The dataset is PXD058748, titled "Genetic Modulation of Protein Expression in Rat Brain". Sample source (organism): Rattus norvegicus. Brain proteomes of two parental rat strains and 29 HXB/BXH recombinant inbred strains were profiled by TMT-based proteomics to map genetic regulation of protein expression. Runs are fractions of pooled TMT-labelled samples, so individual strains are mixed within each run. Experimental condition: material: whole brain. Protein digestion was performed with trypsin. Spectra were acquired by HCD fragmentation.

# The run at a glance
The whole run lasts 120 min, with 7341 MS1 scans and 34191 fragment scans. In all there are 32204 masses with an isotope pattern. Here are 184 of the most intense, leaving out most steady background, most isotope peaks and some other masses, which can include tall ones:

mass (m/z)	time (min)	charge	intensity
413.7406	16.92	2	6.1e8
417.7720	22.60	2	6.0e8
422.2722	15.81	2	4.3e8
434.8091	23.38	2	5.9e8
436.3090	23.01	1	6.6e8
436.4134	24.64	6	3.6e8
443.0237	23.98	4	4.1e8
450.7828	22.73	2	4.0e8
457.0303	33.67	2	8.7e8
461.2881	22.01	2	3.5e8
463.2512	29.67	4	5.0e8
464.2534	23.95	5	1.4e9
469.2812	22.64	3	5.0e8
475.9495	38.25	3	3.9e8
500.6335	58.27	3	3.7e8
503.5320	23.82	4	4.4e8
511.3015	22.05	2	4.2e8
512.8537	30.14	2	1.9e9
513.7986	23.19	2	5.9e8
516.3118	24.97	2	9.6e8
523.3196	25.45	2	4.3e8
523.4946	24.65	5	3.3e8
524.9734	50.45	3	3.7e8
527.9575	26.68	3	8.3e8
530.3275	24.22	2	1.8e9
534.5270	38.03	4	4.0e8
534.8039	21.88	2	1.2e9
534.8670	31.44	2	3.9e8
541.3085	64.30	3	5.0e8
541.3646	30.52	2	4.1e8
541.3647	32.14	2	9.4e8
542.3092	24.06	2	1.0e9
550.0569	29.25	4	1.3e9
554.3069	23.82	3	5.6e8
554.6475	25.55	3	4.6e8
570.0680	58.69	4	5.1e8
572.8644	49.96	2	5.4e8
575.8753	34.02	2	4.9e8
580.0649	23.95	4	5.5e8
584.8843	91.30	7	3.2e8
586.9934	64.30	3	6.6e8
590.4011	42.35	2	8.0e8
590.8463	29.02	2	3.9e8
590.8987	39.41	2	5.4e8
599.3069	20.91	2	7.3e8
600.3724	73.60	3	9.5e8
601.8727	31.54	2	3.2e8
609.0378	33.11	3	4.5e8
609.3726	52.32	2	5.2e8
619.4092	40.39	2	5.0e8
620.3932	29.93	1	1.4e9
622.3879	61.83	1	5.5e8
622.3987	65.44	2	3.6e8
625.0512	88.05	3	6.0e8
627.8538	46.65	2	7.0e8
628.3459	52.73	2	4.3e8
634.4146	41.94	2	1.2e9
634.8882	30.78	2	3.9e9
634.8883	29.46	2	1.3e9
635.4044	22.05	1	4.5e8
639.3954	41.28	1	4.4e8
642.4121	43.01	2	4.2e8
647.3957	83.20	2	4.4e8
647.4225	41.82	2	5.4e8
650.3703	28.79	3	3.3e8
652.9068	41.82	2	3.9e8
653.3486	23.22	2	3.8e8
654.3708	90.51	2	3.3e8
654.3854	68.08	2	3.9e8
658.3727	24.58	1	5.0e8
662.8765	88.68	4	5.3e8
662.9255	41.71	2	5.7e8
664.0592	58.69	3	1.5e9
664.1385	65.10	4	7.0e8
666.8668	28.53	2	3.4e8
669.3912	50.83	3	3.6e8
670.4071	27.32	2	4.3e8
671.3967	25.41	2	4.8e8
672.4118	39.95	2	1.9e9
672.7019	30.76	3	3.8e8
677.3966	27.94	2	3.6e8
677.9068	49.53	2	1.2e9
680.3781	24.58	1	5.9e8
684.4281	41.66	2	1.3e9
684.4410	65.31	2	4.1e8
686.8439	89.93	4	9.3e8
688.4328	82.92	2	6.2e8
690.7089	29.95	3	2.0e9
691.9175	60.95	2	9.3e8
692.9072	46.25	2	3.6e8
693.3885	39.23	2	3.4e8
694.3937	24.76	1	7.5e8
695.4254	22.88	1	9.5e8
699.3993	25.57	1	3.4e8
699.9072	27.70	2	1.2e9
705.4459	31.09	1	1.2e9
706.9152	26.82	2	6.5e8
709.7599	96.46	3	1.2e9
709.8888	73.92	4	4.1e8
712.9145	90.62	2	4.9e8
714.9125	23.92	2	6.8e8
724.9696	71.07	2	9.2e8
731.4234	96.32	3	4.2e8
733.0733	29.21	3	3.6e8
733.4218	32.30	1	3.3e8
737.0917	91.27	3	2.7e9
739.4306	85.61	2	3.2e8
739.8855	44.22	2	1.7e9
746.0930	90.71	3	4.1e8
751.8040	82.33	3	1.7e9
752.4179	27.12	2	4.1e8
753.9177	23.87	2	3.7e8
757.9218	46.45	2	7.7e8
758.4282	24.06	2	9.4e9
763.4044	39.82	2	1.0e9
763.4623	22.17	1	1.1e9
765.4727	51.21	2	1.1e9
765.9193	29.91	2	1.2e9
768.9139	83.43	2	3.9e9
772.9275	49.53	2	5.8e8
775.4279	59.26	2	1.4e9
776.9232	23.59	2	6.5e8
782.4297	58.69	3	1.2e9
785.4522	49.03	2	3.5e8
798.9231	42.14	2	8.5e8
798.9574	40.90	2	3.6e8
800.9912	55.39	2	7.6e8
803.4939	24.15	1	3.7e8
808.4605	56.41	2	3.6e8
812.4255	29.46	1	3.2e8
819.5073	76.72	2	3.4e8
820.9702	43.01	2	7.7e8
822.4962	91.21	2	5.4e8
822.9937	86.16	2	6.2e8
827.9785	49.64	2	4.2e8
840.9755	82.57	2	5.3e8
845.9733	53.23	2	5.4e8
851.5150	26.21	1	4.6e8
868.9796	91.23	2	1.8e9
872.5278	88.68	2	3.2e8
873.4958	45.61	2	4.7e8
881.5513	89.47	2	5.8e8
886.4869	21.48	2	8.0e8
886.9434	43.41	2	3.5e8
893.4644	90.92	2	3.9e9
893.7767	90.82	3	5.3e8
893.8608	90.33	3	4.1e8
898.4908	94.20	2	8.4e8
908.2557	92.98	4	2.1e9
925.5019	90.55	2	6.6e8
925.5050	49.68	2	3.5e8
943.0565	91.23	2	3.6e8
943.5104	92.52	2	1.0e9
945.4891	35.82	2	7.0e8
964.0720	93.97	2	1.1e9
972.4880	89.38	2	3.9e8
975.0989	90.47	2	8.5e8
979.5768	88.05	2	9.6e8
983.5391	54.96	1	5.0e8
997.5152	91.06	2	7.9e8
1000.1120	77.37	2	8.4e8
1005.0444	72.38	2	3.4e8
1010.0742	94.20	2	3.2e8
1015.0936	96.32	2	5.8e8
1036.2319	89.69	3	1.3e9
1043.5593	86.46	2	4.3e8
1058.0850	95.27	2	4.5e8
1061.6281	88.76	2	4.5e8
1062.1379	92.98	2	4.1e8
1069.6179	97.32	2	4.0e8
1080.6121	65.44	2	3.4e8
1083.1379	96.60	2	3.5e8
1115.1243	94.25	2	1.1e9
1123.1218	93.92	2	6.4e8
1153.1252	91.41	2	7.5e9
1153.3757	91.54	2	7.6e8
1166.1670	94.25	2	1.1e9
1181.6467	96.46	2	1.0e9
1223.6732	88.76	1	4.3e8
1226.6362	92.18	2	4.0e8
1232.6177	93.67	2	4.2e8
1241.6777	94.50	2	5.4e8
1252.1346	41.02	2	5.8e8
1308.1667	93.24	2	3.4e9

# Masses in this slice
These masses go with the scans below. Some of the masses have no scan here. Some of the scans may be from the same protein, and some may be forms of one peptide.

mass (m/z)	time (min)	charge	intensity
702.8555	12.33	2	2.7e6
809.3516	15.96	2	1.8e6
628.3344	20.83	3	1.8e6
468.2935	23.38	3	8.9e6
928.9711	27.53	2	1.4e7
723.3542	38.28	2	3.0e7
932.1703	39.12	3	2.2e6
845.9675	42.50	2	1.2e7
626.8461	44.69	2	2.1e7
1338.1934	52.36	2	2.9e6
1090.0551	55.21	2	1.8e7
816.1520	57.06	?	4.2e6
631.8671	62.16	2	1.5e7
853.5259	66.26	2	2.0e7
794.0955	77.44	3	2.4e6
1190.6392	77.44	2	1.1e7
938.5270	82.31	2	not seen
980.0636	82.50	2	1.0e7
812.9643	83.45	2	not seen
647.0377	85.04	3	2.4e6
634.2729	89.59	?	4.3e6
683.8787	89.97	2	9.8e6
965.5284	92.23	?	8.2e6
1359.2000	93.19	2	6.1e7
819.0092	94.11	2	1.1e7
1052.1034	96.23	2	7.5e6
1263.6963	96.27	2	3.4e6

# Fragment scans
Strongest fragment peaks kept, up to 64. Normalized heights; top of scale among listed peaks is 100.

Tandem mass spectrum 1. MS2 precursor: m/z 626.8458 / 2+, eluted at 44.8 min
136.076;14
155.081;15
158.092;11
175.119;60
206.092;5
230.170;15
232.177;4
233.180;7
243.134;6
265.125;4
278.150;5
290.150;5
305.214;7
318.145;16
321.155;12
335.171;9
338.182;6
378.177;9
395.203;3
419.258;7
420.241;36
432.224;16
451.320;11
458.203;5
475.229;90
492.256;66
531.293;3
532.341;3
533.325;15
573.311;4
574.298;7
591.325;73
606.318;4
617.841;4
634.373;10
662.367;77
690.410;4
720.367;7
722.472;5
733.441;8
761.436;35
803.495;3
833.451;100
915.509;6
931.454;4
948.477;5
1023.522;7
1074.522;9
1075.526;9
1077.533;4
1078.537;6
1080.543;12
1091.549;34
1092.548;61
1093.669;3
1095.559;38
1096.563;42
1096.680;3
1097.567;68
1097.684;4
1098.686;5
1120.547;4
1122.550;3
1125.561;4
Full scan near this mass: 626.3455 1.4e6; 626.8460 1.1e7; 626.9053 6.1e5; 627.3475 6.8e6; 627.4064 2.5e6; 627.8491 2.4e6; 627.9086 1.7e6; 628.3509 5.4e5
What each peak is: 175.119 y1 +R | 338.182 y2 +Y | 395.203 y3 +G | 492.256 y4 +P | 591.325 y5 +V | 720.367 y6 +E | 833.451 y7 +L | 420.241 b1 +(+304.21)-D | 533.325 b2 +L | 662.367 b3 +E | 761.436 b4 +V | 915.509 b6 +PG | 158.092 y1-NH3 | 321.155 y2-NH3 | 378.177 y3-NH3 | 475.229 y4-NH3 | 574.298 y5-NH3 | 634.373 a3 | 733.441 a4 | 617.841 precursor-H2O(2+) | 155.081 int. PG | 243.134 int. LE | 318.145 int. PGY | 136.076 Y immonium | 305.214 whole tag
Assignment: (+304.21)-DLEVPGYR
Chance of being right: 0.99
From: Plexin-A4 (Plxna4, D3ZES7)

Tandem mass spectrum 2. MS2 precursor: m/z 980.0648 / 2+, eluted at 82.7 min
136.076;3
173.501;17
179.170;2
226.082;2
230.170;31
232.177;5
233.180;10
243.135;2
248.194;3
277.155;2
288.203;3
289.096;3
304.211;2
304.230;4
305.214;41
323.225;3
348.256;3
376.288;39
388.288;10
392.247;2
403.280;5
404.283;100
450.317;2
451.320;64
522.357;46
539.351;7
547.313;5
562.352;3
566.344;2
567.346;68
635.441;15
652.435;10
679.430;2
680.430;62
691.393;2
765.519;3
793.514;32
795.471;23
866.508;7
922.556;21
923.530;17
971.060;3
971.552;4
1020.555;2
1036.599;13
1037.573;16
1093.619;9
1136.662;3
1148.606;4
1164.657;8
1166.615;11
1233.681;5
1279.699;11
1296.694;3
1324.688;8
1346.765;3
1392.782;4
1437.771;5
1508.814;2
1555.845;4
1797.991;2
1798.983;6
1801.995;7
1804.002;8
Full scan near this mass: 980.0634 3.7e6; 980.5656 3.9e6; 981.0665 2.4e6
What each peak is: 451.320 y1 +K(+304.21) | 522.357 y2 +A | 635.441 y3 +I | 795.471 y4 +C(+57.02) | 866.508 y5 +A | 923.530 y6 +G | 1037.573 y7 +N | 1166.615 y8 +E | 1279.699 y9 +L | 1392.782 y10 +L | 1555.845 y11 +Y | 404.283 b1 +(+304.21)-V | 567.346 b2 +Y | 680.430 b3 +L | 793.514 b4 +L | 922.556 b5 +E | 1036.599 b6 +N | 1093.619 b7 +G | 1164.657 b8 +A | 1324.688 b9 +C(+57.02) | 1437.771 b10 +I | 1508.814 b11 +A | 1020.555 y7-NH3 | 1148.606 y8-H2O | 376.288 a1 | 539.351 a2 | 652.435 a3 | 765.519 a4 | 1136.662 a8 | 1296.694 a9 | 971.060 precursor-H2O(2+) | 971.552 precursor-NH3(2+) | 243.135 int. LE | 277.155 int. YL | 289.096 int. GAC(+57.02) | 136.076 Y immonium | 305.214 whole tag
Assignment: (+304.21)-VYLLENGAC(+57.02)IAK(+304.21)
Chance of being right: 0.99
From: Regulating synaptic membrane exocytosis protein 1 (Rims1, Q9JIR4)

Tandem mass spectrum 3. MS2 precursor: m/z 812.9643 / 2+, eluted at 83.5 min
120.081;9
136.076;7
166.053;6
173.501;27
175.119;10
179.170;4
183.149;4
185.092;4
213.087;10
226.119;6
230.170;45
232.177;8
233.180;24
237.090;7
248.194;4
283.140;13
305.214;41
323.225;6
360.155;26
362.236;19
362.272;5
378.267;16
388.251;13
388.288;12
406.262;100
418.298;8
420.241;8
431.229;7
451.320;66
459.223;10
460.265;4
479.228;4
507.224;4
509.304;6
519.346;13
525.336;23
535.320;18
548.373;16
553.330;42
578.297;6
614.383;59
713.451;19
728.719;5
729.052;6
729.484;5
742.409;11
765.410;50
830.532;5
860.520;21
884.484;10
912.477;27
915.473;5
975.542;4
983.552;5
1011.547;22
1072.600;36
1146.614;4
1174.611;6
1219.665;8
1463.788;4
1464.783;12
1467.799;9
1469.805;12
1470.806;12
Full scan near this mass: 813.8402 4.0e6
What each peak is: 451.320 y1 +K(+304.21) | 614.383 y2 +Y | 713.451 y3 +V | 860.520 y4 +F | 975.542 y5 +D | 1072.600 y6 +P | 1219.665 y7 +F | 406.262 b1 +(+304.21)-T | 553.330 b2 +F | 765.410 b4 +PD | 912.477 b5 +F | 1011.547 b6 +V | 1174.611 b7 +Y | 535.320 b2-H2O | 378.267 a1 | 525.336 a2 | 884.484 a5 | 983.552 a6 | 1146.614 a7 | 185.092 int. PD-CO | 213.087 int. PD | 360.155 int. FPD | 459.223 int. PDFV | 507.224 int. FPDF | 120.081 F immonium | 136.076 Y immonium | 305.214 whole tag
Assignment: (+304.21)-TFPDFVYK(+304.21)
Chance of being right: 0.99
From: Dihydropyrimidinase-related protein 4 (Dpysl4, Q62951)

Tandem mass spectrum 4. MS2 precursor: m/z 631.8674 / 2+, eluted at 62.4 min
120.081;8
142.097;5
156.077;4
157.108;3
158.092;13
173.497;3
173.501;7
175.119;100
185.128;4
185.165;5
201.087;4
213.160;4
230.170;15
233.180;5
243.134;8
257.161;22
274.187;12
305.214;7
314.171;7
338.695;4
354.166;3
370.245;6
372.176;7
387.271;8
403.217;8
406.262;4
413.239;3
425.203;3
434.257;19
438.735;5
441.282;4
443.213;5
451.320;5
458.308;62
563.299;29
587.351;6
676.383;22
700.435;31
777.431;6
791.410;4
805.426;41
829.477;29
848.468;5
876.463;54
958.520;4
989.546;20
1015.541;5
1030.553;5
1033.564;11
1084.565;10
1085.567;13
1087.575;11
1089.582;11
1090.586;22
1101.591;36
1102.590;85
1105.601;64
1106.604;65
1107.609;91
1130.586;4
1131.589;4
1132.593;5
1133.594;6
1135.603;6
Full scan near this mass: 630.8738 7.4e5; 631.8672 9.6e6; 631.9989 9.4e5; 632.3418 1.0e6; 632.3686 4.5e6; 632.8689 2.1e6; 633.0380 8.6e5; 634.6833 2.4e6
What each peak is: 175.119 y1 +R | 274.187 y2 +V | 387.271 y3 +L | 458.308 y4 +A | 587.351 y5 +E | 700.435 y6 +L | 829.477 y7 +E | 434.257 b1 +(+304.21)-E | 563.299 b2 +E | 676.383 b3 +L | 805.426 b4 +E | 876.463 b5 +A | 989.546 b6 +L | 157.108 y1-H2O | 158.092 y1-NH3 | 257.161 y2-NH3 | 370.245 y3-NH3 | 441.282 y4-NH3 | 406.262 a1 | 777.431 a4 | 848.468 a5 | 185.128 int. AL | 185.165 int. LV-CO | 201.087 int. EA | 213.160 int. LV | 243.134 int. EL | 314.171 int. LEA | 354.166 int. ELE-H2O | 372.176 int. ELE | 413.239 int. EALV | 443.213 int. ELEA | 305.214 whole tag
Assignment: (+304.21)-EELEALVR
Chance of being right: 0.90
Close rivals: (+304.21)-EELEAIVR [0.05]
Leucine and isoleucine cannot be told apart here.
From: Dihydropyrimidinase-related protein 4 (Dpysl4, Q62951)

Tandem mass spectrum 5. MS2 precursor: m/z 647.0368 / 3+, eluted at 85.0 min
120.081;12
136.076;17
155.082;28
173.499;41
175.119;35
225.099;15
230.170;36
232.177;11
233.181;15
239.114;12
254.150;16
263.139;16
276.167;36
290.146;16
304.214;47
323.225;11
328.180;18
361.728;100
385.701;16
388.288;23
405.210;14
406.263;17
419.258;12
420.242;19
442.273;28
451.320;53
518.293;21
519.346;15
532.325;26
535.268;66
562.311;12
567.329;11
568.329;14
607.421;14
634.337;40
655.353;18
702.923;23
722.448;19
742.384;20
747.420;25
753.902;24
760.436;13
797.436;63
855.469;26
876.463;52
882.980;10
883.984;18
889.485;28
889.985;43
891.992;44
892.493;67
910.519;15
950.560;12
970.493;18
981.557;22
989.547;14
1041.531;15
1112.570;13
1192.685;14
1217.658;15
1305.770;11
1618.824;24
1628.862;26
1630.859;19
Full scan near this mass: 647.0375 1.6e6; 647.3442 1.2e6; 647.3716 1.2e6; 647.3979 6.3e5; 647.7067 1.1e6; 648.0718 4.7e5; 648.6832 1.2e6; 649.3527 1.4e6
What each peak is: 451.320 y1 +K(+304.21) | 607.421 y2 +R | 304.214 y2(2+) | 722.448 y3 +D | 361.728 y3(2+) | 950.560 y5 +LD | 532.325 y6(2+) +I | 1192.685 y7 +E | 1305.770 y8 +L | 702.923 y9(2+) +V | 760.436 y10(2+) +D | 420.242 b1 +(+304.21)-D | 535.268 b2 +D | 634.337 b3 +V | 747.420 b4 +L | 876.463 b5 +E | 989.547 b6 +I | 1217.658 b8 +LD
Assignment: (+304.21)-DDVLEILDDRK(+304.21)
Chance of being right: 0.99
From: Epidermal growth factor receptor kinase substrate 8 (Eps8, F1M3L7)

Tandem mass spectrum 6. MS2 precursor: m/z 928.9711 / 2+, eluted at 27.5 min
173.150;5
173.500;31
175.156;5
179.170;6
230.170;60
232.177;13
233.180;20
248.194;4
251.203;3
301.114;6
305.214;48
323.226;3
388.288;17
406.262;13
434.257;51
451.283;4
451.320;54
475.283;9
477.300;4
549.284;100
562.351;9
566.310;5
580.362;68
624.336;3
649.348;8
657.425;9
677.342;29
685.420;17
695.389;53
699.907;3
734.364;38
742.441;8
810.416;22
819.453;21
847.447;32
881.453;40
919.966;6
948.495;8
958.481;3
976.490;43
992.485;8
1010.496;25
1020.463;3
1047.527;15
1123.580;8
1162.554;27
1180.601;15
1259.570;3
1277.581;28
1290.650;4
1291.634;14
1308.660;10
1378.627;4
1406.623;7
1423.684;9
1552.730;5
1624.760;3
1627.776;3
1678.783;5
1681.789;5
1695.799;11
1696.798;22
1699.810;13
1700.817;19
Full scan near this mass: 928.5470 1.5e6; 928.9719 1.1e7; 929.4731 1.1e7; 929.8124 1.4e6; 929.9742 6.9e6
What each peak is: 451.320 y1 +K(+304.21) | 580.362 y2 +E | 695.389 y3 +D | 810.416 y4 +D | 881.453 y5 +A | 1010.496 y6 +E | 1123.580 y7 +L | 1180.601 y8 +G | 1308.660 y9 +Q | 1423.684 y10 +D | 434.257 b1 +(+304.21)-E | 549.284 b2 +D | 677.342 b3 +Q | 734.364 b4 +G | 847.447 b5 +L | 976.490 b6 +E | 1047.527 b7 +A | 1162.554 b8 +D | 1277.581 b9 +D | 1406.623 b10 +E | 562.351 y2-H2O | 992.485 y6-H2O | 1290.650 y9-H2O | 1291.634 y9-NH3 | 958.481 b6-H2O | 1259.570 b9-H2O | 406.262 a1 | 649.348 a3 | 819.453 a5 | 948.495 a6 | 1378.627 a10 | 919.966 precursor-H2O(2+) | 301.114 int. DQG | 305.214 whole tag
Assignment: (+304.21)-EDQGLEADDEK(+304.21)
Chance of being right: 0.99
From: RAB GTPase activating protein 1-like (Rabgap1l, A0A8I6AXS5)

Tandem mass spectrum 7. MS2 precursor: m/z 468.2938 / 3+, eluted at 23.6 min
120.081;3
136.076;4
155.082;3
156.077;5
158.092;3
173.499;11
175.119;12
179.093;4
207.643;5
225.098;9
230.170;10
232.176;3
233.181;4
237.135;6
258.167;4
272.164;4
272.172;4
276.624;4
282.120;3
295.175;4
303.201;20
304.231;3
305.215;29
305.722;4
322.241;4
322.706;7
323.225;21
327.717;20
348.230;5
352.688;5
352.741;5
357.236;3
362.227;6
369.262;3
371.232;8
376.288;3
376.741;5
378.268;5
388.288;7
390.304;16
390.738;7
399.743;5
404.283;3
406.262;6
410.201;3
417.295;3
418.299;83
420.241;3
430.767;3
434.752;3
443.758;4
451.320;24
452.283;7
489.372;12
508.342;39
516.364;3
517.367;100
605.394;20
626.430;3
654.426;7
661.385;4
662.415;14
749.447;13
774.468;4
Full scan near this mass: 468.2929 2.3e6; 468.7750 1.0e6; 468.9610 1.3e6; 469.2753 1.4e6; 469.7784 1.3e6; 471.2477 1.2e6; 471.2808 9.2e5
What each peak is: 451.320 y1 +K(+304.21) | 508.342 y2 +G | 605.394 y3 +P | 303.201 y3(2+) | 662.415 y4 +G | 749.447 y5 +S | 443.758 y6(2+) +H | 418.299 b1 +(+304.21)-L | 517.367 b2 +V | 654.426 b3 +H | 327.717 b3(2+) | 371.232 b4(2+) +S | 399.743 b5(2+) +G | 434.752 y6-H2O(2+) | 362.227 b4-H2O(2+) | 390.738 b5-H2O(2+) | 390.304 a1 | 489.372 a2 | 626.430 a3 | 155.082 int. GP | 225.098 int. HS | 237.135 int. VH | 282.120 int. HSG | 305.215 whole tag
Assignment: (+304.21)-LVHSGPGK(+304.21)
Chance of being right: 0.99
From: Beta-1-syntrophin (Sntb1, A6HRH8)

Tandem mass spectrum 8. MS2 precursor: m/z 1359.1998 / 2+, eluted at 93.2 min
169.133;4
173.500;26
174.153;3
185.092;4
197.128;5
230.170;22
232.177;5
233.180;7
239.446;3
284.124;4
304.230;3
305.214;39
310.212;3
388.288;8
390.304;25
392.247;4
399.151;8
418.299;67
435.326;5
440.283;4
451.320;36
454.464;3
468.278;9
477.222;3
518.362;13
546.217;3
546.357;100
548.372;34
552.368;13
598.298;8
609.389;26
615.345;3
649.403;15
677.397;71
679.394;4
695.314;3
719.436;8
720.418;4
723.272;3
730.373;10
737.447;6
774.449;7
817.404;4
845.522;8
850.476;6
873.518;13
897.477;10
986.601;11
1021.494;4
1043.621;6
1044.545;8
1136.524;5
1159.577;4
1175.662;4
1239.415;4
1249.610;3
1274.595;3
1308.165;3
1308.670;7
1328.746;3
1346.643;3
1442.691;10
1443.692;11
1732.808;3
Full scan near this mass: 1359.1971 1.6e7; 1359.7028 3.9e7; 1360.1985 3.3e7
What each peak is: 451.320 y1 +K(+304.21) | 552.368 y2 +T | 609.389 y3 +G | 737.447 y4 +Q | 897.477 y5 +C(+57.02) | 1044.545 y6 +F | 1159.577 y7 +D | 1274.595 y8 +D | 1442.691 y10 +PA | 418.299 b1 +(+304.21)-L | 546.357 b2 +Q | 677.397 b3 +M | 774.449 b4 +P | 873.518 b5 +V | 986.601 b6 +L | 1043.621 b7 +G | 719.436 y4-H2O | 720.418 y4-NH3 | 390.304 a1 | 518.362 a2 | 649.403 a3 | 845.522 a5 | 169.133 int. PV-CO | 197.128 int. PV | 284.124 int. PAD | 310.212 int. PVL | 399.151 int. PADD | 546.217 int. PADDF | 305.214 whole tag | 1443.692 y10 iso1
Assignment: (+304.21)-LQMPVLGMTPADDFC(+57.02)QGTK(+304.21)
Chance of being right: 0.99
From: Dihydropyrimidinase-related protein 4 (Dpysl4, Q62951)

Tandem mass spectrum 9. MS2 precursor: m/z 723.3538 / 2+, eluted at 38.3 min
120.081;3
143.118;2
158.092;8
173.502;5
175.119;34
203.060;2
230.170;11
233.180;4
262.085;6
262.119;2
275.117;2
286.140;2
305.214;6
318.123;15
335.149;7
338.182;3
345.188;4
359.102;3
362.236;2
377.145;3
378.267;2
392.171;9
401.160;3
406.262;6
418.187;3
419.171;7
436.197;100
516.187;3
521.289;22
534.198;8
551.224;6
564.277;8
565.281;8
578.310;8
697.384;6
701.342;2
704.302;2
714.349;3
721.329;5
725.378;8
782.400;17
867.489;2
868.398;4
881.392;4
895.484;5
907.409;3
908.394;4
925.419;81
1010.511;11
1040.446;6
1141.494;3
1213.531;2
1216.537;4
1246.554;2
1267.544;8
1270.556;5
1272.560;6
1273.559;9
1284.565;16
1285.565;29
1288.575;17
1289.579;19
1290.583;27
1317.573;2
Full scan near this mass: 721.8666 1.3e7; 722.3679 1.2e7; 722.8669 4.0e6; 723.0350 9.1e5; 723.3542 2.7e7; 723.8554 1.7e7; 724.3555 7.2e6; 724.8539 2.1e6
What each peak is: 175.119 y1 +R | 335.149 y2 +C(+57.02) | 436.197 y3 +T | 551.224 y4 +D | 721.329 y6 +GI | 868.398 y7 +F | 925.419 y8 +G | 1040.446 y9 +D | 406.262 b1 +(+304.21)-T | 521.289 b2 +D | 578.310 b3 +G | 725.378 b4 +F | 782.400 b5 +G | 895.484 b6 +I | 1010.511 b7 +D | 158.092 y1-NH3 | 318.123 y2-NH3 | 418.187 y3-H2O | 419.171 y3-NH3 | 534.198 y4-NH3 | 704.302 y6-NH3 | 907.409 y8-H2O | 908.394 y8-NH3 | 378.267 a1 | 697.384 a4 | 867.489 a6 | 714.349 precursor-H2O(2+) | 262.085 int. TC(+57.02) | 262.119 int. GFG | 286.140 int. GID | 377.145 int. DGFG | 120.081 F immonium | 305.214 whole tag
Assignment: (+304.21)-TDGFGIDTC(+57.02)R
Chance of being right: 0.99
From: Calpain small subunit 1 (Capns1, Q64537)

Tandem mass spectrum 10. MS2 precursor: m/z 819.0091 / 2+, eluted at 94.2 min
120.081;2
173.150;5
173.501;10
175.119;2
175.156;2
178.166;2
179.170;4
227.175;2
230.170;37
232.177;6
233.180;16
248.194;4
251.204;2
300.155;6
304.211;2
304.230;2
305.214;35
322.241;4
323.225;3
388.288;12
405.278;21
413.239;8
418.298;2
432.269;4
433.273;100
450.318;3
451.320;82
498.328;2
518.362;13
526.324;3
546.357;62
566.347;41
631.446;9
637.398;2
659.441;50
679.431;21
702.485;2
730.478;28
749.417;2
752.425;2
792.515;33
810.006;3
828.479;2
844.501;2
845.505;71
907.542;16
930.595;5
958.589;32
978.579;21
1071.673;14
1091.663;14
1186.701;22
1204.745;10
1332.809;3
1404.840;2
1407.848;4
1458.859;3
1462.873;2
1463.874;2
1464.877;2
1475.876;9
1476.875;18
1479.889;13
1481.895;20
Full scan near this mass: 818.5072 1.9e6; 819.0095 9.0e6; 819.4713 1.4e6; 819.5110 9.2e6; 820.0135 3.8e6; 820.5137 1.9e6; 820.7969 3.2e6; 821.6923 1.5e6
What each peak is: 451.320 y1 +K(+304.21) | 566.347 y2 +D | 679.431 y3 +I | 792.515 y4 +L | 907.542 y5 +D | 978.579 y6 +A | 1091.663 y7 +L | 1204.745 y8 +L | 433.273 b1 +(+304.21)-Q | 546.357 b2 +L | 659.441 b3 +L | 730.478 b4 +A | 845.505 b5 +D | 958.589 b6 +L | 1071.673 b7 +I | 1186.701 b8 +D | 828.479 b5-NH3 | 405.278 a1 | 518.362 a2 | 631.446 a3 | 702.485 a4 | 930.595 a6 | 810.006 precursor-H2O(2+) | 227.175 int. LL | 300.155 int. LAD | 413.239 int. LLAD | 305.214 whole tag
Assignment: (+304.21)-QLLADLIDK(+304.21)
Chance of being right: 0.99
From: Plexin-A4 (Plxna4, D3ZES7)

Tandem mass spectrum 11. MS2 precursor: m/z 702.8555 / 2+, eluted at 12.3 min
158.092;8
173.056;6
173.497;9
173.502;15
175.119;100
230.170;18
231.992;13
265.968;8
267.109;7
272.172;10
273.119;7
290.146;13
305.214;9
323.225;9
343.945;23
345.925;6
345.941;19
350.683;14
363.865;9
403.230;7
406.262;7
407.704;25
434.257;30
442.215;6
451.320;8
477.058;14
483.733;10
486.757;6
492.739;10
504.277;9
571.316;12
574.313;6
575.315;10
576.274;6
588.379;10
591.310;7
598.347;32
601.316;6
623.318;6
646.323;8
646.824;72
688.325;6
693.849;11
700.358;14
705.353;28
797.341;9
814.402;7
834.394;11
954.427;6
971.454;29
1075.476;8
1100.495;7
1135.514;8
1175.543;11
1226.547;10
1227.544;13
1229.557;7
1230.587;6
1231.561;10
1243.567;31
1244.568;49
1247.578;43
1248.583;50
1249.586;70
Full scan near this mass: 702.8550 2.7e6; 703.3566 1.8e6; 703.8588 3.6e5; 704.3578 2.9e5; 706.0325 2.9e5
What each peak is: 175.119 y1 +R | 290.146 y2 +D | 403.230 y3 +L | 504.277 y4 +T | 591.310 y5 +S | 705.353 y6 +N | 834.394 y7 +E | 971.454 y8 +H | 434.257 b1 +(+304.21)-E | 571.316 b2 +H | 700.358 b3 +E | 814.402 b4 +N | 407.704 b4(2+) | 1230.587 b8 | 158.092 y1-NH3 | 273.119 y2-NH3 | 688.325 y6-NH3 | 954.427 y8-NH3 | 442.215 b5-H2O(2+) | 492.739 b6-H2O(2+) | 406.262 a1 | 693.849 precursor-H2O(2+) | 305.214 whole tag
Assignment: (+304.21)-EHENSTLDR
Chance of being right: 0.99
From: Disheveled-associated activator of morphogenesis 1 (Daam1, A0A8I6GM04)

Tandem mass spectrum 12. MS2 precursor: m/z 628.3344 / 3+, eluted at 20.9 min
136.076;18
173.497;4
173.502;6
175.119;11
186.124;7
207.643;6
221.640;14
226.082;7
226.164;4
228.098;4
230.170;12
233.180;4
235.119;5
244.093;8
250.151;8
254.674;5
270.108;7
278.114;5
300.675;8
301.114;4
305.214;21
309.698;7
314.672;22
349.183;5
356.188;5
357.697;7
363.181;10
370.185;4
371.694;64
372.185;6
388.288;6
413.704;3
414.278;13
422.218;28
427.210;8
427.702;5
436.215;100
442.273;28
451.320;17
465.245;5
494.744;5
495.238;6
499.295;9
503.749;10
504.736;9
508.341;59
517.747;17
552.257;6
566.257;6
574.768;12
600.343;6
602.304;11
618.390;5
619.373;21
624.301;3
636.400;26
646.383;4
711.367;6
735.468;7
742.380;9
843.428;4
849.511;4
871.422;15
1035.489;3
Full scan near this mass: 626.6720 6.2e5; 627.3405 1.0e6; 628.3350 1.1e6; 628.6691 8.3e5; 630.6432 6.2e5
What each peak is: 451.320 y1 +K(+304.21) | 226.164 y1(2+) | 508.341 y2 +G | 254.674 y2(2+) | 636.400 y3 +Q | 735.468 y4 +V | 849.511 y5 +N | 442.273 b1 +(+304.21)-H | 221.640 b1(2+) | 499.295 b2 +G | 250.151 b2(2+) | 314.672 b3(2+) +E | 742.380 b4 +N | 371.694 b4(2+) | 871.422 b5 +E | 436.215 b5(2+) | 517.747 b6(2+) +Y | 574.768 b7(2+) +N | 624.301 b8(2+) +V | 618.390 y3-H2O | 619.373 y3-NH3 | 363.181 b4-NH3(2+) | 427.210 b5-H2O(2+) | 427.702 b5-NH3(2+) | 566.257 b7-NH3(2+) | 414.278 a1 | 600.343 a3 | 843.428 a5 | 226.082 int. EN-H2O | 244.093 int. EN | 278.114 int. YN | 301.114 int. GEN | 136.076 Y immonium | 305.214 whole tag
Assignment: (+304.21)-HGENEYNVQGK(+304.21)
Chance of being right: 0.99
From: 6-phosphofructo-2-kinase/fructose-2,6-bisphosphatase 3 (Pfkfb3, O35552)

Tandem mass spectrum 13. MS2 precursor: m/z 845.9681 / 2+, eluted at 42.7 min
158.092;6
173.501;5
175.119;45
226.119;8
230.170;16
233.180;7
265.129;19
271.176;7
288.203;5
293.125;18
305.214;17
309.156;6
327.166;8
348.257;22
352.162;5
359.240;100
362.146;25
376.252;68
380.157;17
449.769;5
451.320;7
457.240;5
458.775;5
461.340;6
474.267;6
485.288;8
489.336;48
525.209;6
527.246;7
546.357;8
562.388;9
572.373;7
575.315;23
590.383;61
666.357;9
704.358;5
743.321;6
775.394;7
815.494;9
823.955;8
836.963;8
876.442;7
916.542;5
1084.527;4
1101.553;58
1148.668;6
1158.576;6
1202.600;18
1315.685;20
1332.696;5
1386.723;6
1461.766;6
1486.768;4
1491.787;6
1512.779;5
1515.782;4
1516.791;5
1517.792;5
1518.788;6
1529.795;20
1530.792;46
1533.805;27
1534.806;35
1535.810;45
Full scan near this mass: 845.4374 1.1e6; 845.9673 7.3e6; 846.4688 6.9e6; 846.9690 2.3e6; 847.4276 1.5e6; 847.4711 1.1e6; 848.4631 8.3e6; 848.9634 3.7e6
What each peak is: 175.119 y1 +R | 288.203 y2 +I | 359.240 y3 +A | 474.267 y4 +D | 575.315 y5 +T | 704.358 y6 +E | 775.394 y7 +A | 876.442 y8 +T | 1101.553 y10 +PQ | 1202.600 y11 +T | 1315.685 y12 +L | 376.252 b1 +(+304.21)-A | 489.336 b2 +L | 590.383 b3 +T | 815.494 b5 +PQ | 916.542 b6 +T | 1332.696 b10 | 158.092 y1-NH3 | 271.176 y2-NH3 | 457.240 y4-NH3 | 1084.527 y10-NH3 | 572.373 b3-H2O | 348.257 a1 | 461.340 a2 | 562.388 a3 | 836.963 precursor-H2O(2+) | 226.119 int. PQ | 309.156 int. TPQ-H2O | 327.166 int. TPQ | 527.246 int. PQTAE | 305.214 whole tag
Assignment: (+304.21)-ALTPQTAETDAIR
Chance of being right: 0.99
From: EARP and GARP complex-interacting protein 1 (Eipr1, Q5PPK9)

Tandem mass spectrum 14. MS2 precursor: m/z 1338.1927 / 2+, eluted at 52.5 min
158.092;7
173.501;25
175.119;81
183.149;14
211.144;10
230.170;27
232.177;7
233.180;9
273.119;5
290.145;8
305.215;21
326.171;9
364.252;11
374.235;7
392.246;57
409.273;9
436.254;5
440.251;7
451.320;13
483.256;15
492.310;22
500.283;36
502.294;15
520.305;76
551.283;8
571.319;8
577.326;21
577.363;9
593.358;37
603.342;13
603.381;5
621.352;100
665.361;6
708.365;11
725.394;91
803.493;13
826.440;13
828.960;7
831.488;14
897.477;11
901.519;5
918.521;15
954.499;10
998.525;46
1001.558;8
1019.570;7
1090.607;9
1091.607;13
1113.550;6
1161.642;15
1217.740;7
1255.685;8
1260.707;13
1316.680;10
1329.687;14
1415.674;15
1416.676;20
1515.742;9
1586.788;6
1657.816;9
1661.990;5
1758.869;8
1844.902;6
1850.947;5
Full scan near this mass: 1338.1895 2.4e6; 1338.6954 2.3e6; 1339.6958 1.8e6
What each peak is: 175.119 y1 +R | 290.145 y2 +D | 500.283 y4 +PL | 571.319 y5 +A | 725.394 y7 +PG | 826.440 y8 +T | 897.477 y9 +A | 998.525 y10 +T | 1113.550 y11 +D | 1415.674 y14 +SSQ | 1844.902 y19 | 392.246 b1 +(+304.21)-S | 520.305 b2 +Q | 621.352 b3 +T | 831.488 b5 +PL | 918.521 b6 +S | 1019.570 b7 +T | 1090.607 b8 +A | 1161.642 b9 +A | 1260.707 b10 +V | 158.092 y1-NH3 | 273.119 y2-NH3 | 483.256 y4-NH3 | 708.365 y7-NH3 | 502.294 b2-H2O | 603.342 b3-H2O | 1001.558 b7-H2O | 364.252 a1 | 492.310 a2 | 593.358 a3 | 803.493 a5 | 1329.687 precursor-NH3(2+) | 183.149 int. PL-CO | 211.144 int. PL | 326.171 int. PLD | 436.254 int. PGAPL | 440.251 int. QTPL | 551.283 int. PGAPLD | 305.215 whole tag | 1091.607 b8 iso1 | 1416.676 y14 iso1
Assignment: (+304.21)-SQTPLSTAAVSSQDTATPGAPLDR
Chance of being right: 0.99
From: a variant or close relative of Regulating synaptic membrane exocytosis protein 1 (Rims1, Q9JIR4)

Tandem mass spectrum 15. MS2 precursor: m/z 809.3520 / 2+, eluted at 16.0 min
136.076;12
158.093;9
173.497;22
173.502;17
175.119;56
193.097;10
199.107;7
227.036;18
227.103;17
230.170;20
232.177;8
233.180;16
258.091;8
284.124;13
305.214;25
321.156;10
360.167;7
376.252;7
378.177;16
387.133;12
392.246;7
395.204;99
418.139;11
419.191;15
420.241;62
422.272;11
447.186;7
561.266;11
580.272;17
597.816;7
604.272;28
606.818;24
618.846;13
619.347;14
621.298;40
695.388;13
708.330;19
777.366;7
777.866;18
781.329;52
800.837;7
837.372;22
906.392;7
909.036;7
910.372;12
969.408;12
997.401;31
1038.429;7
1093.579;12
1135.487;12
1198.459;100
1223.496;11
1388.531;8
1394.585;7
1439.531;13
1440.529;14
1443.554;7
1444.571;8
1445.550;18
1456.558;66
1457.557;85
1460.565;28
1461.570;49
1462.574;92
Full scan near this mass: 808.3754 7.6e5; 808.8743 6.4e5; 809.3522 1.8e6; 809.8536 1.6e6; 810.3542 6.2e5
What each peak is: 175.119 y1 +R | 395.204 y3 +GY | 621.298 y5 +PE | 781.329 y6 +C(+57.02) | 910.372 y7 +E | 1038.429 y8 +Q | 1198.459 y9 +C(+57.02) | 420.241 b1 +(+304.21)-D | 580.272 b2 +C(+57.02) | 708.330 b3 +Q | 837.372 b4 +E | 997.401 b5 +C(+57.02) | 1223.496 b7 +PE | 158.093 y1-NH3 | 321.156 y2-NH3 | 378.177 y3-NH3 | 604.272 y5-NH3 | 392.246 a1 | 969.408 a5 | 800.837 precursor-NH3(2+) | 199.107 int. PE-CO | 227.103 int. PE | 258.091 int. C(+57.02)P | 284.124 int. PEG | 387.133 int. EC(+57.02)P | 418.139 int. C(+57.02)QE | 447.186 int. PEGY | 136.076 Y immonium | 305.214 whole tag
Assignment: (+304.21)-DC(+57.02)QEC(+57.02)PEGYR
Chance of being right: 0.99
From: Filamin A (Flna, A0A8I5ZV49)

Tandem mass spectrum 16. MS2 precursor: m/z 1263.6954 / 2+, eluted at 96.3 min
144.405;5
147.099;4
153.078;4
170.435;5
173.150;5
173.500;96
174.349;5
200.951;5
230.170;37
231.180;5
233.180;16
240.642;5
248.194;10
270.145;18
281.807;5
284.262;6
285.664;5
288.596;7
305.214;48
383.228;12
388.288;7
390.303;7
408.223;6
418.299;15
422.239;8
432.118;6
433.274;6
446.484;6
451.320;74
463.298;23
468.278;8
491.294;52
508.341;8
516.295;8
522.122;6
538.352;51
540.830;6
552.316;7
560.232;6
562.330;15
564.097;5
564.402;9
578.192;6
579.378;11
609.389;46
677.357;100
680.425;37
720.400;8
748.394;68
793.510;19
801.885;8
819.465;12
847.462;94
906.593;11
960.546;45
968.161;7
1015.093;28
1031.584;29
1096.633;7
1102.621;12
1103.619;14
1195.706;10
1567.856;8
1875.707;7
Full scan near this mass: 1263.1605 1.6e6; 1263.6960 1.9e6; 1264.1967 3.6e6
What each peak is: 451.320 y1 +K(+304.21) | 538.352 y2 +S | 609.389 y3 +A | 680.425 y4 +A | 793.510 y5 +L | 906.593 y6 +L | 1195.706 y9 +GTM | 491.294 b1 +(+304.21)-W | 562.330 b2 +A | 677.357 b3 +D | 748.394 b4 +A | 847.462 b5 +V | 960.546 b6 +I | 1031.584 b7 +A | 1102.621 b8 +A | 463.298 a1 | 720.400 a4 | 819.465 a5 | 305.214 whole tag | 1103.619 b8 iso1
Assignment: (+304.21)-WADAVIAAGGDGTMLLAASK(+304.21)
Chance of being right: 0.99
From: NAD kinase 2, mitochondrial (Nadk2, Q1HCL7)

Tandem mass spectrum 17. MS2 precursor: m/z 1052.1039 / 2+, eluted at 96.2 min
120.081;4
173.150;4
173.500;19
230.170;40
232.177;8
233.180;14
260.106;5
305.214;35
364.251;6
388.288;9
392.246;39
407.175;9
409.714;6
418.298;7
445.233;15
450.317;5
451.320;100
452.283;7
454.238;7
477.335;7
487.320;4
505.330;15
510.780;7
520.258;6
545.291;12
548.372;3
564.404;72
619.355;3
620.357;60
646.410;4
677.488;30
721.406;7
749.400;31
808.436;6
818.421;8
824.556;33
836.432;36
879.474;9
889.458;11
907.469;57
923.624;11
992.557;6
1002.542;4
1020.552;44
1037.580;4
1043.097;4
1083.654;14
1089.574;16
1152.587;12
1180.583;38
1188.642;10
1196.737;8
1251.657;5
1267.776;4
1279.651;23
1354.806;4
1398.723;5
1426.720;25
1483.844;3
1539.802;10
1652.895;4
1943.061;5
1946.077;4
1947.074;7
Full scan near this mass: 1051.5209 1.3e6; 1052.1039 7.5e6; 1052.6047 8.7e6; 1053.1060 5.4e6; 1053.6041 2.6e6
What each peak is: 451.320 y1 +K(+304.21) | 564.404 y2 +L | 677.488 y3 +I | 824.556 y4 +F | 923.624 y5 +V | 1083.654 y6 +C(+57.02) | 1196.737 y7 +L | 1267.776 y8 +A | 1354.806 y9 +S | 1483.844 y10 +E | 392.246 b1 +(+304.21)-S | 505.330 b2 +L | 620.357 b3 +D | 749.400 b4 +E | 836.432 b5 +S | 907.469 b6 +A | 1020.552 b7 +L | 1180.583 b8 +C(+57.02) | 1279.651 b9 +V | 1426.720 b10 +F | 1539.802 b11 +I | 1652.895 b12 +L | 487.320 b2-H2O | 818.421 b5-H2O | 889.458 b6-H2O | 1002.542 b7-H2O | 364.251 a1 | 477.335 a2 | 721.406 a4 | 808.436 a5 | 879.474 a6 | 992.557 a7 | 1152.587 a8 | 1251.657 a9 | 1398.723 a10 | 1043.097 precursor-H2O(2+) | 260.106 int. C(+57.02)V | 407.175 int. C(+57.02)VF | 520.258 int. LC(+57.02)VF | 120.081 F immonium | 305.214 whole tag
Assignment: (+304.21)-SLDESALC(+57.02)VFILK(+304.21)
Chance of being right: 0.99
From: Plexin-A4 (Plxna4, D3ZES7)

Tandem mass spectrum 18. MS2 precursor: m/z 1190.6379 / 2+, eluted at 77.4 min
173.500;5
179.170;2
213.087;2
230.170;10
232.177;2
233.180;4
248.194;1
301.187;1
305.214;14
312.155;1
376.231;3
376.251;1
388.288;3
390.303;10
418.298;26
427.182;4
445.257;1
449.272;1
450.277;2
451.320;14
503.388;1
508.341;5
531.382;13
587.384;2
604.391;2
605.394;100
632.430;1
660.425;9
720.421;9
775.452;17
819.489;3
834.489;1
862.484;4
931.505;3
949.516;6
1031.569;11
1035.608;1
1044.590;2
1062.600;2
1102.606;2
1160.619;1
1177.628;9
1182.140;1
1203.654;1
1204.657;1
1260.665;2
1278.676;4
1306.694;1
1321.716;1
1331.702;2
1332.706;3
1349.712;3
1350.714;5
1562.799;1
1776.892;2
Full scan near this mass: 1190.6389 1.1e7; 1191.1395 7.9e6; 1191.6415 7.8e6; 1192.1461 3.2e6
What each peak is: 451.320 y1 +K(+304.21) | 508.341 y2 +G | 605.394 y3 +P | 720.421 y4 +D | 819.489 y5 +V | 1031.569 y7 +PD | 1102.606 y8 +A | 1203.654 y9 +T | 418.298 b1 +(+304.21)-L | 531.382 b2 +L | 660.425 b3 +E | 775.452 b4 +D | 862.484 b5 +S | 949.516 b6 +S | 1062.600 b7 +L | 1177.628 b8 +D | 1278.676 b9 +T | 1349.712 b10 +A | 587.384 y3-H2O | 931.505 b6-H2O | 1044.590 b7-H2O | 1260.665 b9-H2O | 1331.702 b10-H2O | 390.303 a1 | 503.388 a2 | 632.430 a3 | 834.489 a5 | 1321.716 a10 | 213.087 int. PD | 312.155 int. PDV | 427.182 int. PDVD | 305.214 whole tag | 1204.657 y9 iso1 | 1332.706 b10-H2O iso1 | 1350.714 b10 iso1
Assignment: (+304.21)-LLEDSSLDTAPDVDPGK(+304.21)
Chance of being right: 0.99
From: RAS protein activator like 1 (Rasal1, D3ZHY9)

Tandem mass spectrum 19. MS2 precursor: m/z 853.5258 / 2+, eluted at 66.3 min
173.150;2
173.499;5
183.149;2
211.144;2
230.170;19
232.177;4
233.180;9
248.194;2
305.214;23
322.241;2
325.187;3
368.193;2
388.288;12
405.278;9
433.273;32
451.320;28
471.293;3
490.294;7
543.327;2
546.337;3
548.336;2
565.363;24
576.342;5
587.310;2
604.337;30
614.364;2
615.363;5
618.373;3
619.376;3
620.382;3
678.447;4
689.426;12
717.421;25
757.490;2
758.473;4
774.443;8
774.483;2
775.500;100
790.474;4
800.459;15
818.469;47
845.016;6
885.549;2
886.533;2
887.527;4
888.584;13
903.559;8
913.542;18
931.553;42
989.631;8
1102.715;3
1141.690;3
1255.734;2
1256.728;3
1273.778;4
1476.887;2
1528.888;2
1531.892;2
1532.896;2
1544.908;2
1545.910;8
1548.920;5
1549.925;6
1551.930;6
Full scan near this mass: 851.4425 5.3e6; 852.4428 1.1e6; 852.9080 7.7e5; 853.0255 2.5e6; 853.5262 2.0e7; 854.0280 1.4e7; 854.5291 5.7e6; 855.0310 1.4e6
What each peak is: 451.320 y1 +K(+304.21) | 565.363 y2 +N | 678.447 y3 +L | 775.500 y4 +P | 888.584 y5 +L | 989.631 y6 +T | 1102.715 y7 +L | 1273.778 y9 +GN | 433.273 b1 +(+304.21)-Q | 490.294 b2 +G | 604.337 b3 +N | 717.421 b4 +L | 818.469 b5 +T | 931.553 b6 +L | 1141.690 b8 +PL | 1255.734 b9 +N | 548.336 y2-NH3 | 757.490 y4-H2O | 758.473 y4-NH3 | 587.310 b3-NH3 | 800.459 b5-H2O | 913.542 b6-H2O | 405.278 a1 | 576.342 a3 | 689.426 a4 | 790.474 a5 | 903.559 a6 | 845.016 precursor-NH3(2+) | 183.149 int. LP-CO | 211.144 int. LP | 325.187 int. PLN | 305.214 whole tag | 1256.728 b9 iso1
Assignment: (+304.21)-QGNLTLPLNK(+304.21)
Chance of being right: 0.99
From: NAD kinase 2, mitochondrial (Nadk2, Q1HCL7)

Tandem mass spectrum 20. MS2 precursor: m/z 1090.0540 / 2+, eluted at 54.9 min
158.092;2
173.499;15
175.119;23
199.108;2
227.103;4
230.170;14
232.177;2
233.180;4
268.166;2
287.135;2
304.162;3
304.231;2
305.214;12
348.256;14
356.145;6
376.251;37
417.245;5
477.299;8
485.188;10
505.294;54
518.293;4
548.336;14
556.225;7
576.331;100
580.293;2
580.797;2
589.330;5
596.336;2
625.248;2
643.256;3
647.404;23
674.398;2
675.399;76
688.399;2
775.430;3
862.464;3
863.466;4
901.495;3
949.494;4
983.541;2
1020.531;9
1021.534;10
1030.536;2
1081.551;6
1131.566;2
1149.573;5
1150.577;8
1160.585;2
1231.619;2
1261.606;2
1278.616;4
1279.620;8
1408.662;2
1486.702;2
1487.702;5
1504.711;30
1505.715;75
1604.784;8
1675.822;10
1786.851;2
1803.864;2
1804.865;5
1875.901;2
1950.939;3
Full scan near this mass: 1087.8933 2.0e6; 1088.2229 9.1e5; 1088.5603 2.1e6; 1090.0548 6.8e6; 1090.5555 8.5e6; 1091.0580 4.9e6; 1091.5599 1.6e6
What each peak is: 175.119 y1 +R | 304.162 y2 +E | 417.245 y3 +L | 518.293 y4 +T | 589.330 y5 +A | 688.399 y6 +V | 775.430 y7 +S | 862.464 y8 +S | 949.494 y9 +S | 1020.531 y10 +A | 1149.573 y11 +E | 1278.616 y12 +E | 1504.711 y14 +PE | 1803.864 y17 +EAV | 376.251 b1 +(+304.21)-A | 505.294 b2 +E | 576.331 b3 +A | 675.399 b4 +V | 901.495 b6 +PE | 1030.536 b7 +E | 158.092 y1-NH3 | 287.135 y2-NH3 | 1131.566 y11-H2O | 1486.702 y14-H2O | 348.256 a1 | 477.299 a2 | 548.336 a3 | 647.404 a4 | 1081.551 precursor-NH3(2+) | 199.108 int. PE-CO | 227.103 int. PE | 268.166 int. AVP | 356.145 int. PEE | 485.188 int. PEEE | 556.225 int. PEEEA | 643.256 int. PEEEAS | 305.214 whole tag | 863.466 y8 iso1 | 1021.534 y10 iso1
Assignment: (+304.21)-AEAVPEEEASSSVATLER
Chance of being right: 0.99
From: Neurabin-2 (Ppp1r9b, O35274)

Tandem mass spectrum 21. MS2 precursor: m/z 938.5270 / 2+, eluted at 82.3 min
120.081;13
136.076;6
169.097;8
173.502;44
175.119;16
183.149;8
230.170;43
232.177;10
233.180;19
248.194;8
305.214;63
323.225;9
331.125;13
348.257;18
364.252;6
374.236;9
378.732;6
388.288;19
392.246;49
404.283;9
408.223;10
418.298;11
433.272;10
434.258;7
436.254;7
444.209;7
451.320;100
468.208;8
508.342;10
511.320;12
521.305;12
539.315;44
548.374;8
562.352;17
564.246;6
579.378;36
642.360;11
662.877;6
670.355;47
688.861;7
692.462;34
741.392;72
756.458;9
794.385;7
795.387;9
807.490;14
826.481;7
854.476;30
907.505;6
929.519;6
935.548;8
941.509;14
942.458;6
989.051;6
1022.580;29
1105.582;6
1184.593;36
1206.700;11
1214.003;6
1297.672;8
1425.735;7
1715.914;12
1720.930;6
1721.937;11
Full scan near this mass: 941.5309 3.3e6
What each peak is: 451.320 y1 +K(+304.21) | 579.378 y2 +Q | 692.462 y3 +I | 807.490 y4 +D | 935.548 y5 +Q | 1022.580 y6 +S | 1206.700 y8 +AL | 392.246 b1 +(+304.21)-S | 539.315 b2 +F | 670.355 b3 +M | 741.392 b4 +A | 854.476 b5 +L | 941.509 b6 +S | 1184.593 b8 +QD | 1297.672 b9 +I | 1425.735 b10 +Q | 562.352 y2-NH3 | 521.305 b2-H2O | 364.252 a1 | 511.320 a2 | 642.360 a3 | 826.481 a5 | 929.519 precursor-H2O(2+) | 331.125 int. SQD | 444.209 int. LSQD | 120.081 F immonium | 305.214 whole tag
Assignment: (+304.21)-SFMALSQDIQK(+304.21)
Chance of being right: 0.99
From: Caprin-1 (Caprin1, Q5M9G3)

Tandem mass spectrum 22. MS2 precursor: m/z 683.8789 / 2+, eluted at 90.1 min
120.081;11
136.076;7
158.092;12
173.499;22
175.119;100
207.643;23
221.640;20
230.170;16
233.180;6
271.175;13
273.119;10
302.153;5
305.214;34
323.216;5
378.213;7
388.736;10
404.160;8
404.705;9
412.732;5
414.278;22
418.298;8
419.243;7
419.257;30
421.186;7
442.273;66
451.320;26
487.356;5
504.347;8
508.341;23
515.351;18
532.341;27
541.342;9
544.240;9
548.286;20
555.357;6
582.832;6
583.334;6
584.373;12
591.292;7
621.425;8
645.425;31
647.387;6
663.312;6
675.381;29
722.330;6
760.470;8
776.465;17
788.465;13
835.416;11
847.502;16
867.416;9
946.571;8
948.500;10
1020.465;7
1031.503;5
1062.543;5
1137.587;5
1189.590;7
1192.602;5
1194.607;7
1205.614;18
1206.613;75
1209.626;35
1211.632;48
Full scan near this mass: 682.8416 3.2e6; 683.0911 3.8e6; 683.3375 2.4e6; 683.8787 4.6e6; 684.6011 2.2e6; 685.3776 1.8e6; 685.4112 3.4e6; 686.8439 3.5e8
What each peak is: 175.119 y1 +R | 421.186 y3 +MD | 591.292 y5 +AV | 722.330 y6 +M | 835.416 y7 +I | 948.500 y8 +I | 419.257 b1 +(+304.21)-N | 532.341 b2 +I | 645.425 b3 +I | 776.465 b4 +M | 847.502 b5 +A | 946.571 b6 +V | 158.092 y1-NH3 | 273.119 y2-NH3 | 404.160 y3-NH3 | 504.347 a2 | 302.153 int. MAV | 305.214 whole tag
Assignment: (+304.21)-NIIMAVMDR
Chance of being right: 0.99
From: Regulating synaptic membrane exocytosis protein 1 (Rims1, Q9JIR4)

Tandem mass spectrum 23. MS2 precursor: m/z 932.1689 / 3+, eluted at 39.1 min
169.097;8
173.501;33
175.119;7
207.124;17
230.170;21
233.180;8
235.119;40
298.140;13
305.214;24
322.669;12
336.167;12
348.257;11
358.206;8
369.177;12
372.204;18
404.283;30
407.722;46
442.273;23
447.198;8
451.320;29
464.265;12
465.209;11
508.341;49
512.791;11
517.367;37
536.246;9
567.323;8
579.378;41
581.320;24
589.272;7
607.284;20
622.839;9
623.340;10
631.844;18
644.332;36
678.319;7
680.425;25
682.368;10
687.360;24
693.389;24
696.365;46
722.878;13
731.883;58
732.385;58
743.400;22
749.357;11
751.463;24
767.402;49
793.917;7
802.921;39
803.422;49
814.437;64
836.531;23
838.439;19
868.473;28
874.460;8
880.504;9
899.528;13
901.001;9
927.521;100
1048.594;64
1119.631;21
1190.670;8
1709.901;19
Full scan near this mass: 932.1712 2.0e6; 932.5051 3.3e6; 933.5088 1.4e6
What each peak is: 451.320 y1 +K(+304.21) | 508.341 y2 +G | 579.378 y3 +A | 680.425 y4 +T | 751.463 y5 +A | 880.504 y6 +E | 1048.594 y8 +PA | 1119.631 y9 +A | 1190.670 y10 +A | 442.273 b1 +(+304.21)-H | 644.332 b3 +SD | 322.669 b3(2+) | 743.400 b4 +V | 372.204 b4(2+) | 814.437 b5 +A | 407.722 b5(2+) | 927.521 b6 +L | 464.265 b6(2+) | 512.791 b7(2+) +P | 581.320 b8(2+) +H | 631.844 b9(2+) +T | 696.365 b10(2+) +E | 731.883 b11(2+) +A | 767.402 b12(2+) +A | 802.921 b13(2+) +A | 838.439 b14(2+) +A | 693.389 y13-H2O(2+) | 622.839 b9-H2O(2+) | 687.360 b10-H2O(2+) | 722.878 b11-H2O(2+) | 793.917 b13-H2O(2+) | 899.528 a6 | 169.097 int. AP | 207.124 int. PH-CO | 235.119 int. PH | 298.140 int. PAE | 336.167 int. PHT | 369.177 int. APAE | 465.209 int. PHTE | 536.246 int. PHTEA | 607.284 int. PHTEAA | 305.214 whole tag | 623.340 b9-H2O(2+) iso1 | 732.385 b11(2+) iso1 | 803.422 b13(2+) iso1
Assignment: (+304.21)-HSDVALPHTEAAAAAPAEATAGK(+304.21)
Chance of being right: 0.99
From: Regulating synaptic membrane exocytosis protein 1 (Rims1, Q9JIR4)

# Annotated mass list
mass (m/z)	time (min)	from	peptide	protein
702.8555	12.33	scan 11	(+304.21)-EHENSTLDR	Daam1
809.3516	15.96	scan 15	(+304.21)-DC(+57.02)QEC(+57.02)PEGYR	Flna
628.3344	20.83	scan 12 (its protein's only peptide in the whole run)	(+304.21)-HGENEYNVQGK(+304.21)	Pfkfb3 (rests on one peptide)
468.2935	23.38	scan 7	(+304.21)-LVHSGPGK(+304.21)	Sntb1
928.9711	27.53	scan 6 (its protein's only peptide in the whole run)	(+304.21)-EDQGLEADDEK(+304.21)	Rabgap1l (rests on one peptide)
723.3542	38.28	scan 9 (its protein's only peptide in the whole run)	(+304.21)-TDGFGIDTC(+57.02)R	Capns1 (rests on one peptide)
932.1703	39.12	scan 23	(+304.21)-HSDVALPHTEAAAAAPAEATAGK(+304.21)	Rims1
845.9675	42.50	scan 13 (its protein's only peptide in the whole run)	(+304.21)-ALTPQTAETDAIR	Eipr1 (rests on one peptide)
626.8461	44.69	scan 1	(+304.21)-DLEVPGYR	Plxna4
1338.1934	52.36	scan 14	(+304.21)-SQTPLSTAAVSSQDTATPGAPLDR	a variant or close relative of Rims1
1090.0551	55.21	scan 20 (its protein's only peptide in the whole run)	(+304.21)-AEAVPEEEASSSVATLER	Ppp1r9b (rests on one peptide)
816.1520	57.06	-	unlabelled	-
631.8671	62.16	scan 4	(+304.21)-EELEALVR	Dpysl4
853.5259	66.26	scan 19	(+304.21)-QGNLTLPLNK(+304.21)	Nadk2
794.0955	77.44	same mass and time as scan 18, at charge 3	(+304.21)-LLEDSSLDTAPDVDPGK(+304.21)	Rasal1
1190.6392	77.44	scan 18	(+304.21)-LLEDSSLDTAPDVDPGK(+304.21)	Rasal1
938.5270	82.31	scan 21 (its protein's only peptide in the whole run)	(+304.21)-SFMALSQDIQK(+304.21)	Caprin1 (rests on one peptide)
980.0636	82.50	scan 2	(+304.21)-VYLLENGAC(+57.02)IAK(+304.21)	Rims1
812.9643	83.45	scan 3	(+304.21)-TFPDFVYK(+304.21)	Dpysl4
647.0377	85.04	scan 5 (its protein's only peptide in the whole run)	(+304.21)-DDVLEILDDRK(+304.21)	Eps8 (rests on one peptide)
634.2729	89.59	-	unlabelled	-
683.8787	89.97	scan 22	(+304.21)-NIIMAVMDR	Rims1
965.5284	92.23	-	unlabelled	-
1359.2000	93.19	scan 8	(+304.21)-LQMPVLGMTPADDFC(+57.02)QGTK(+304.21)	Dpysl4
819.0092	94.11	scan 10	(+304.21)-QLLADLIDK(+304.21)	Plxna4
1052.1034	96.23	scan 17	(+304.21)-SLDESALC(+57.02)VFILK(+304.21)	Plxna4
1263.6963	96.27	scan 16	(+304.21)-WADAVIAAGGDGTMLLAASK(+304.21)	Nadk2

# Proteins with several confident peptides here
- Scans 1, 10 and 17: 3 peptides of Plexin-A4 (Plxna4, D3ZES7). These scans cover residues 348-360, 1336-1343 and 1406-1414 of its 1893 residues.
- Scans 2, 14, 22 and 23: 4 peptides of Regulating synaptic membrane exocytosis protein 1 (Rims1, Q9JIR4) or of its close relatives.
- Scans 3, 4 and 8: 3 peptides of Dihydropyrimidinase-related protein 4 (Dpysl4, Q62951). These scans cover residues 68-86, 142-149 and 465-472 of its 564 residues.
- Scans 16 and 19: 2 peptides of NAD kinase 2, mitochondrial (Nadk2, Q1HCL7). These scans cover residues 134-153 and 324-333 of its 425 residues.